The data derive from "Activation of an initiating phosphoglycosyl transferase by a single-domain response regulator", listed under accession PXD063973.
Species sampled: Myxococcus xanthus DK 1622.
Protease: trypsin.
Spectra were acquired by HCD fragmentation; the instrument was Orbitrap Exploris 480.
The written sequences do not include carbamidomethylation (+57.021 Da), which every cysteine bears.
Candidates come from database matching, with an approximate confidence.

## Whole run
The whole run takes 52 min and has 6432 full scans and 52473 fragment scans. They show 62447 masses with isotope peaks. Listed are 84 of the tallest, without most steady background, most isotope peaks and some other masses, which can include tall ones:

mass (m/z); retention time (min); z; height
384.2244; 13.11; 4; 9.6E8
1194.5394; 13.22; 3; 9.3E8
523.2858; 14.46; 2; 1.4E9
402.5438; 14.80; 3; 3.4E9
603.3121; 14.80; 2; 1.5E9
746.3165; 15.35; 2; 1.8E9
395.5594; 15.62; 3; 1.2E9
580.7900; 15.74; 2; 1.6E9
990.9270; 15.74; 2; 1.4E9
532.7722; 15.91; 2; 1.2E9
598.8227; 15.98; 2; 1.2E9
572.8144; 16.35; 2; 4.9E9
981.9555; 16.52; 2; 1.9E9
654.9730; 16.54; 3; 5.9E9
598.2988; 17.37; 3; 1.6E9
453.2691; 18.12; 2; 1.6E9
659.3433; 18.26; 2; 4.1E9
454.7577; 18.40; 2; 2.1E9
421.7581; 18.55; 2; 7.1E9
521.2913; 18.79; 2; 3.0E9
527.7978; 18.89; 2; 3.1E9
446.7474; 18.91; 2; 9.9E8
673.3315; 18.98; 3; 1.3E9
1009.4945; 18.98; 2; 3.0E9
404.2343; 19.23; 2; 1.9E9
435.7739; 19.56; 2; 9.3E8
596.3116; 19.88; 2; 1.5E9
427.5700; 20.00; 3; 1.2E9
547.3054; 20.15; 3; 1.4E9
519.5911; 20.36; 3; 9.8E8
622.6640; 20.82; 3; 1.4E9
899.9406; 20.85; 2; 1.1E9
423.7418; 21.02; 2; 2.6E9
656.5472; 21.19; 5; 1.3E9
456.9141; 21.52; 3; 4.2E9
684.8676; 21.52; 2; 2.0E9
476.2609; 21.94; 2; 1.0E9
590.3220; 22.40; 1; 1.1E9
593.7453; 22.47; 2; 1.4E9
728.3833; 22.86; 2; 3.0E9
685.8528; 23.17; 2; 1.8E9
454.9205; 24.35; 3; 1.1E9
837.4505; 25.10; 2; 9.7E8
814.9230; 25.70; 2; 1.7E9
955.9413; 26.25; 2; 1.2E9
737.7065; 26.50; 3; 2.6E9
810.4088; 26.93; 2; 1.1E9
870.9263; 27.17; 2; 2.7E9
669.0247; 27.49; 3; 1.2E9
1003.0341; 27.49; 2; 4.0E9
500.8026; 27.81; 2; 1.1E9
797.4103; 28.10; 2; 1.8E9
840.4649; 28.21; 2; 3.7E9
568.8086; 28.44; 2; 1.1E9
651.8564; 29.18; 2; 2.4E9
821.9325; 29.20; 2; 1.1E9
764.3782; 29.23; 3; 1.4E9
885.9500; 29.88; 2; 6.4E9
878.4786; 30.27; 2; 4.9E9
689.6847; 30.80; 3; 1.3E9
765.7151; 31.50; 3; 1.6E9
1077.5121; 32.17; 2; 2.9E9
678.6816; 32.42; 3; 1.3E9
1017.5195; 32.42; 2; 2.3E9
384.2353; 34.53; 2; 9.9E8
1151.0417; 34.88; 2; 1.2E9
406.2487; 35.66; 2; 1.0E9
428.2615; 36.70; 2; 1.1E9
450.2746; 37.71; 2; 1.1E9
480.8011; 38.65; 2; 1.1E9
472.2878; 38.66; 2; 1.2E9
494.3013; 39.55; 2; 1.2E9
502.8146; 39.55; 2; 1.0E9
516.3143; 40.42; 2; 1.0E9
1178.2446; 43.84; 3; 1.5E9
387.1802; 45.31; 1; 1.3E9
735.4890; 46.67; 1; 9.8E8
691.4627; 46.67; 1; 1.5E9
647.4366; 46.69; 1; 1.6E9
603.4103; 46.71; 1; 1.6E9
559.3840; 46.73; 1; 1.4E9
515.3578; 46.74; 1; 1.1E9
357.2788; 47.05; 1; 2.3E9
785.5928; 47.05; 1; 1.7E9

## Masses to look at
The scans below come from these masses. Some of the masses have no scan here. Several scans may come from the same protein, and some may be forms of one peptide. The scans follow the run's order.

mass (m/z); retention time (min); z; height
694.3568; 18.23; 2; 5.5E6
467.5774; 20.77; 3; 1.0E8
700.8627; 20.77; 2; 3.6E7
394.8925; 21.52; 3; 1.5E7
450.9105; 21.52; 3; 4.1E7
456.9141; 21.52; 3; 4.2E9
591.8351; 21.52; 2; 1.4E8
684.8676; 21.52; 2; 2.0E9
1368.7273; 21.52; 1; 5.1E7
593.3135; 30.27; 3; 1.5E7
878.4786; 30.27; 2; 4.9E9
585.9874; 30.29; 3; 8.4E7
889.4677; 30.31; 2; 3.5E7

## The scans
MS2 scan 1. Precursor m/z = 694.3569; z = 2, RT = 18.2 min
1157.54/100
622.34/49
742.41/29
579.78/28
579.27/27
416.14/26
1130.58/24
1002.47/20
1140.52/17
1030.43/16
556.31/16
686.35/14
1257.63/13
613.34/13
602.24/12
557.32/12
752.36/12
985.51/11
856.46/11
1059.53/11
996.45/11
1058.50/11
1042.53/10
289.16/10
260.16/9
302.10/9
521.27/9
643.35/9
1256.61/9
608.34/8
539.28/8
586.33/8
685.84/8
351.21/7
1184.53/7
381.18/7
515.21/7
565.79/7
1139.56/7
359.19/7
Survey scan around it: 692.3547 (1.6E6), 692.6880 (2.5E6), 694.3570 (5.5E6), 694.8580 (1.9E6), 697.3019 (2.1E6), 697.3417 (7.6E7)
Match: VKEAQSVNEGDVL, 0.99
What each peak is:
1157.54/100 (b11+)
622.34/49 (?)
742.41/29 (b7+)
579.78/28 (b11++ 13C)
579.27/27 (b11++)
416.14/26 (?)
1130.58/24 (?)
1002.47/20 (?)
1140.52/17 (b11-NH3+)
1030.43/16 (?)
556.31/16 (b5+)
686.35/14 (?)
1257.63/13 (?)
613.34/13 (?)
602.24/12 (?)
557.32/12 (?)
752.36/12 (?)
985.51/11 (b9+)
856.46/11 (b8+)
1059.53/11 (?)
996.45/11 (?)
1058.50/11 (?)
1042.53/10 (b10+)
289.16/10 (?)
260.16/9 (?)
302.10/9 (EGD internal)
521.27/9 (?)
643.35/9 (b6+)
1256.61/9 (b12+)
608.34/8 (?)
539.28/8 (b5-NH3+)
586.33/8 (?)
685.84/8 (precursor-NH3++)
351.21/7 (?)
1184.53/7 (?)
381.18/7 (?)
515.21/7 (?)
565.79/7 (?)
1139.56/7 (b11-H2O+)
359.19/7 (?)

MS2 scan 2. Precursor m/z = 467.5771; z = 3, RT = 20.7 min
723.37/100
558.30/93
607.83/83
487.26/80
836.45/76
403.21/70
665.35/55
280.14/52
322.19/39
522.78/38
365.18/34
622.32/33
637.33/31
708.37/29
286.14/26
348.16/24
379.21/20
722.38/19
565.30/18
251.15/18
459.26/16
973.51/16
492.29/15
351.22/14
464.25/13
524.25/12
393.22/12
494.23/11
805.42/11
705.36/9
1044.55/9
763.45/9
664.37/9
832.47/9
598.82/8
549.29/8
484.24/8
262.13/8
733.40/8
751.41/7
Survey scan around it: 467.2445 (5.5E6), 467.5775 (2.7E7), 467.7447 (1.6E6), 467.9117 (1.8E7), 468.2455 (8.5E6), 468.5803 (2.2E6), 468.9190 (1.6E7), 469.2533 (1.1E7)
Match: ADVAAHITGTVW[+31.9898]K, 0.90
What each peak is:
723.37/100 (y6+)
558.30/93 (y10++)
607.83/83 (y11++)
487.26/80 (y8++)
836.45/76 (y7+)
403.21/70 (?)
665.35/55 (y12++)
280.14/52 (AAH internal)
322.19/39 (AHI internal)
522.78/38 (y9++)
365.18/34 (y2+)
622.32/33 (y5+)
637.33/31 (?)
708.37/29 (?)
286.14/26 (b3+)
348.16/24 (y2-NH3+)
379.21/20 (VAAH internal)
722.38/19 (?)
565.30/18 (y4+)
251.15/18 (HI internal)
459.26/16 (?)
973.51/16 (y8+)
492.29/15 (?)
351.22/14 (?)
464.25/13 (?)
524.25/12 (?)
393.22/12 (AAHI internal)
494.23/11 (?)
805.42/11 (?)
705.36/9 (y6-H2O+)
1044.55/9 (y9+)
763.45/9 (?)
664.37/9 (?)
832.47/9 (?)
598.82/8 (y11-H2O++)
549.29/8 (y10-H2O++)
484.24/8 (?)
262.13/8 (?)
733.40/8 (?)
751.41/7 (?)

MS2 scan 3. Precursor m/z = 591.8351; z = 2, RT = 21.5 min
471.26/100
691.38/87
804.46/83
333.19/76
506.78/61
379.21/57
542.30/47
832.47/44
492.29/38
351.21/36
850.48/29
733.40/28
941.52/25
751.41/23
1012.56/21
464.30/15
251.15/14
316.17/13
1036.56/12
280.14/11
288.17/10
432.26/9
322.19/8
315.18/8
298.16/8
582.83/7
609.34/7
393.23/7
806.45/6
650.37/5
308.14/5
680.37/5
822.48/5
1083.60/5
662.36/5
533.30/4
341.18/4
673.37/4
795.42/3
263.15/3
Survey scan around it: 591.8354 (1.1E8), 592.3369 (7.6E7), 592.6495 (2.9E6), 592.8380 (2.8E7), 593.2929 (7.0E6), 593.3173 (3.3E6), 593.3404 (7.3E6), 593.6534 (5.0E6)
Match: VAAHITGTVWK, 0.99
What each peak is:
471.26/100 (y8++)
691.38/87 (y6+)
804.46/83 (y7+)
333.19/76 (y2+)
506.78/61 (y9++)
379.21/57 (b4+)
542.30/47 (y10++)
832.47/44 (b9-H2O+)
492.29/38 (b5+)
351.21/36 (a4+)
850.48/29 (b9+)
733.40/28 (b8-H2O+)
941.52/25 (y8+)
751.41/23 (b8+)
1012.56/21 (y9+)
464.30/15 (a5+)
251.15/14 (HI internal)
316.17/13 (y2-NH3+)
1036.56/12 (b10+)
280.14/11 (AAH internal)
288.17/10 (b6-H2O++)
432.26/9 (y3+)
322.19/8 (AHI internal)
315.18/8 (y2-H2O+)
298.16/8 (?)
582.83/7 (precursor-H2O++)
609.34/7 (?)
393.23/7 (AAHI internal)
806.45/6 (?)
650.37/5 (b7+)
308.14/5 (?)
680.37/5 (?)
822.48/5 (a9+)
1083.60/5 (y10+)
662.36/5 (?)
533.30/4 (y4+)
341.18/4 (?)
673.37/4 (y6-H2O+)
795.42/3 (?)
263.15/3 (?)

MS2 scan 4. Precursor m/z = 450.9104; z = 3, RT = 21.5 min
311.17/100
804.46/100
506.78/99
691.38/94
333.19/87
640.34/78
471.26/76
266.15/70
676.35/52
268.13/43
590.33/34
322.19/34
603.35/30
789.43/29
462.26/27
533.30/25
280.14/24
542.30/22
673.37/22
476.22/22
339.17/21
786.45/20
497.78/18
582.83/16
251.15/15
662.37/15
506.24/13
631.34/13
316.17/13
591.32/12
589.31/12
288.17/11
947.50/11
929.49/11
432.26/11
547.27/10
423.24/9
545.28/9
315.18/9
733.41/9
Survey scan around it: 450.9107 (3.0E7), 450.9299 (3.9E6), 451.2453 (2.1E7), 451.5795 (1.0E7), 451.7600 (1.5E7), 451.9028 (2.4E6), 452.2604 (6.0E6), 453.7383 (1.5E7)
Relative to scan 3, the neutral mass is about 168.05 Da heavier. The two peak together, so the shorter may have broken off the longer in the ion source. The peaks in common include scan 3's y2+, y3+, y6+, y7+, y8++, y9++ and y10++. Moved by the same mass: that scan's b4+ to 547.27 (b6+ here).
Match: AD[-18.0106]VAAHITGTVWK, 0.75; alternatively anything else, 0.25
What each peak is:
311.17/100 (a4+)
804.46/100 (y7+)
506.78/99 (y9++)
691.38/94 (y6+)
333.19/87 (y2+)
640.34/78 (y12++)
471.26/76 (y8++)
266.15/70 (?)
676.35/52 (?)
268.13/43 (b3+)
590.33/34 (y5+)
322.19/34 (AHI internal)
603.35/30 (?)
789.43/29 (?)
462.26/27 (y8-H2O++)
533.30/25 (?)
280.14/24 (AAH internal)
542.30/22 (y10++)
673.37/22 (y6-H2O+)
476.22/22 (?)
339.17/21 (b4+)
786.45/20 (y7-H2O+)
497.78/18 (y9-H2O++)
582.83/16 (y11-H2O++)
251.15/15 (HI internal)
662.37/15 (?)
506.24/13 (?)
631.34/13 (y12-H2O++)
316.17/13 (y2-NH3+)
591.32/12 (?)
589.31/12 (?)
288.17/11 (?)
947.50/11 (?)
929.49/11 (?)
432.26/11 (y3+)
547.27/10 (b6+)
423.24/9 (AHIT internal)
545.28/9 (?)
315.18/9 (y2-H2O+)
733.41/9 (?)

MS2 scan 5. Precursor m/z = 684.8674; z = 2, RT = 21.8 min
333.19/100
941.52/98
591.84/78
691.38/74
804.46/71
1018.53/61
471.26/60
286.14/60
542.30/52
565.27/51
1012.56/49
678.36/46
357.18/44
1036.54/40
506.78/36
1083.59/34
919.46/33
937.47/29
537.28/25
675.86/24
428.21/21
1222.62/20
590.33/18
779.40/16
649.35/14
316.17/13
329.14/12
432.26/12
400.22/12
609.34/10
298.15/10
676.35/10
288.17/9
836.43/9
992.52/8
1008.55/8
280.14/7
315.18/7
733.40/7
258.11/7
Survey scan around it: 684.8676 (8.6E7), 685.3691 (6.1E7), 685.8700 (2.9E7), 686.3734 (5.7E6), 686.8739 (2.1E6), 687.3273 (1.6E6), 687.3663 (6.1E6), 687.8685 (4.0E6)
Compared with scan 2, the neutral mass is about 31.99 Da lighter. The peaks in common include that scan's b3+. Shifted by that mass: scan 2's y2+ to 333.19, y5+ to 590.33, y6+ to 691.38, y7+ to 804.46, y8+ to 941.52.
Match: ADVAAHITGTVWK, 0.99
What each peak is:
333.19/100 (y2+)
941.52/98 (y8+)
591.84/78 (y11++)
691.38/74 (y6+)
804.46/71 (y7+)
1018.53/61 (b11-H2O+)
471.26/60 (y8++)
286.14/60 (b3+)
542.30/52 (y10++)
565.27/51 (b6+)
1012.56/49 (y9+)
678.36/46 (b7+)
357.18/44 (b4+)
1036.54/40 (b11+)
506.78/36 (y9++)
1083.59/34 (y10+)
919.46/33 (b10-H2O+)
937.47/29 (b10+)
537.28/25 (a6+)
675.86/24 (precursor-H2O++)
428.21/21 (b5+)
1222.62/20 (b12+)
590.33/18 (y5+)
779.40/16 (b8+)
649.35/14 (y12++)
316.17/13 (y2-NH3+)
329.14/12 (?)
432.26/12 (y3+)
400.22/12 (a5+)
609.34/10 (?)
298.15/10 (?)
676.35/10 (precursor-NH3++)
288.17/9 (?)
836.43/9 (b9+)
992.52/8 (?)
1008.55/8 (a11+)
280.14/7 (AAH internal)
315.18/7 (y2-H2O+)
733.40/7 (?)
258.11/7 (?)

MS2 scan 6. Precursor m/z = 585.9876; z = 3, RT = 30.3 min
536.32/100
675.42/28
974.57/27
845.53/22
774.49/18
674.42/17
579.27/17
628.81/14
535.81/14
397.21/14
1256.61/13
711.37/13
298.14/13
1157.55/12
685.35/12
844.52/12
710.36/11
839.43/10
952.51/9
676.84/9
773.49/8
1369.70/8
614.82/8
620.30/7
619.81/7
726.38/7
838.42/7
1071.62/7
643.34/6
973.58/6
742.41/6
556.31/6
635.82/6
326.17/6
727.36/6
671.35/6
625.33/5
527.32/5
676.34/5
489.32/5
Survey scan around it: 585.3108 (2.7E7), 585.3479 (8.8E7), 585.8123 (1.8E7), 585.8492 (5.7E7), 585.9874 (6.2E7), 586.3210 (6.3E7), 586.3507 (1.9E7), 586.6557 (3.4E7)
Relative to scan 1, this peptide measures about 368.24 Da heavier. Recurring here: scan 1's b5+, b6+, b7+, b11+, b11++ and b12+.
Match: VKEAQSVNEGDVLVVLG, 0.90
What each peak is:
536.32/100 (?)
675.42/28 (?)
974.57/27 (?)
845.53/22 (?)
774.49/18 (?)
674.42/17 (?)
579.27/17 (b11++)
628.81/14 (b12++)
535.81/14 (?)
397.21/14 (?)
1256.61/13 (b12+)
711.37/13 (?)
298.14/13 (?)
1157.55/12 (b11+)
685.35/12 (b13++)
844.52/12 (?)
710.36/11 (?)
839.43/10 (b8-NH3+)
952.51/9 (?)
676.84/9 (b13-NH3++)
773.49/8 (?)
1369.70/8 (b13+)
614.82/8 (?)
620.30/7 (b12-NH3++)
619.81/7 (b12-H2O++)
726.38/7 (b14-NH3++)
838.42/7 (?)
1071.62/7 (?)
643.34/6 (b6+)
973.58/6 (?)
742.41/6 (b7+)
556.31/6 (b5+)
635.82/6 (?)
326.17/6 (?)
727.36/6 (?)
671.35/6 (?)
625.33/5 (b6-H2O+)
527.32/5 (?)
676.34/5 (b13-H2O++)
489.32/5 (?)
Probable second peptide in the scan: VPEAVSVLLSR, 2+, precursor 585.35. Ions: b3+ 326.17, b4+ 397.21, y6+ 674.42, y7+ 773.49, y8+ 844.52

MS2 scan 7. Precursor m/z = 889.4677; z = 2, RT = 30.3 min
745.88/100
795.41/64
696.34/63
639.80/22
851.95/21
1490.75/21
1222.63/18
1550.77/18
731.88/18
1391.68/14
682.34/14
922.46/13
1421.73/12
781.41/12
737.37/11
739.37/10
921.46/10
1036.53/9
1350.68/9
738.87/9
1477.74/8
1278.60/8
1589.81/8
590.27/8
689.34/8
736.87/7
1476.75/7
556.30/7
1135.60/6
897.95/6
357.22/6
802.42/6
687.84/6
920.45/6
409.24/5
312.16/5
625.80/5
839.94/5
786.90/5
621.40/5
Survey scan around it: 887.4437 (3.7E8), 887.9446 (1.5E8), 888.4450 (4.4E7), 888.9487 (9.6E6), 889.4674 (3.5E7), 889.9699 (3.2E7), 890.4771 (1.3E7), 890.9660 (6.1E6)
Compared with scan 6, this peptide measures about 21.98 Da heavier. Shared peaks include that scan's b5+. Moved by the same mass, divided by the ion's charge: that scan's b11++ to 590.27, b12+ to 1278.60, b12++ to 639.80, b13+ to 1391.68, b13++ to 696.34.
Match: VKEAQSVNEGDVLVVLG with a sodium ion in place of a proton (+21.982 Da); the site is not settled, 0.90
What each peak is:
745.88/100 (b14++)
795.41/64 (b15++)
696.34/63 (b13++)
639.80/22 (b12++)
851.95/21 (b16++)
1490.75/21 (b14+)
1222.63/18 (y12+)
1550.77/18 (y15+)
731.88/18 (?)
1391.68/14 (b13+)
682.34/14 (?)
922.46/13 (?)
1421.73/12 (y14+)
781.41/12 (?)
737.37/11 (b14-NH3++)
739.37/10 (?)
921.46/10 (?)
1036.53/9 (y10+)
1350.68/9 (y13+)
738.87/9 (?)
1477.74/8 (?)
1278.60/8 (b12+)
1589.81/8 (b15+)
590.27/8 (b11++)
689.34/8 (?)
736.87/7 (b14-H2O++)
1476.75/7 (?)
556.30/7 (b5+)
1135.60/6 (y11+)
897.95/6 (?)
357.22/6 (?)
802.42/6 (?)
687.84/6 (?)
920.45/6 (?)
409.24/5 (?)
312.16/5 (?)
625.80/5 (?)
839.94/5 (y16++)
786.90/5 (b15-NH3++)
621.40/5 (?)

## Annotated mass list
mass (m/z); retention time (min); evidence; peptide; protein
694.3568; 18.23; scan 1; VKEAQSVNEGDVL; Biotin/lipoic acid binding domain protein (Q1D0U0)
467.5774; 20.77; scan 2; ADVAAHITGTVW[+31.9898]K; Biotin/lipoic acid binding domain protein (Q1D0U0)
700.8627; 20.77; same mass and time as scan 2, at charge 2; ADVAAHITGTVW[+31.9898]K; Biotin/lipoic acid binding domain protein (Q1D0U0)
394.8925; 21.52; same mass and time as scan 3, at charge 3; VAAHITGTVWK; Biotin/lipoic acid binding domain protein (Q1D0U0)
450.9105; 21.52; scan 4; AD[-18.0106]VAAHITGTVWK (uncertain); Biotin/lipoic acid binding domain protein (Q1D0U0), if the peptide is right
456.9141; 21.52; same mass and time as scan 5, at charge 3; ADVAAHITGTVWK; Biotin/lipoic acid binding domain protein (Q1D0U0)
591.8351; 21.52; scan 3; VAAHITGTVWK; Biotin/lipoic acid binding domain protein (Q1D0U0)
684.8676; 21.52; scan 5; ADVAAHITGTVWK; Biotin/lipoic acid binding domain protein (Q1D0U0)
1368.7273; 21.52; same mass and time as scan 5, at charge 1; ADVAAHITGTVWK; Biotin/lipoic acid binding domain protein (Q1D0U0)
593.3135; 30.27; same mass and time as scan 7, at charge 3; VKEAQSVNEGDVLVVLG + a sodium ion in place of a proton (+21.982 Da) (site open); Biotin/lipoic acid binding domain protein (Q1D0U0)
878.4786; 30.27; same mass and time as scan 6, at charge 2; VKEAQSVNEGDVLVVLG; Biotin/lipoic acid binding domain protein (Q1D0U0)
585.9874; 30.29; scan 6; VKEAQSVNEGDVLVVLG; Biotin/lipoic acid binding domain protein (Q1D0U0)
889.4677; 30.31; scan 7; VKEAQSVNEGDVLVVLG with a sodium ion in place of a proton (+21.982 Da); the site is not settled; Biotin/lipoic acid binding domain protein (Q1D0U0)

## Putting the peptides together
- Scans 1, 2, 3, 5, 6 and 7: 4 peptides of Biotin/lipoic acid binding domain protein (MXAN_5594, Q1D0U0). These scans cover residues 2-14 and 54-70 of its 70 residues. Scan 4 may belong here too.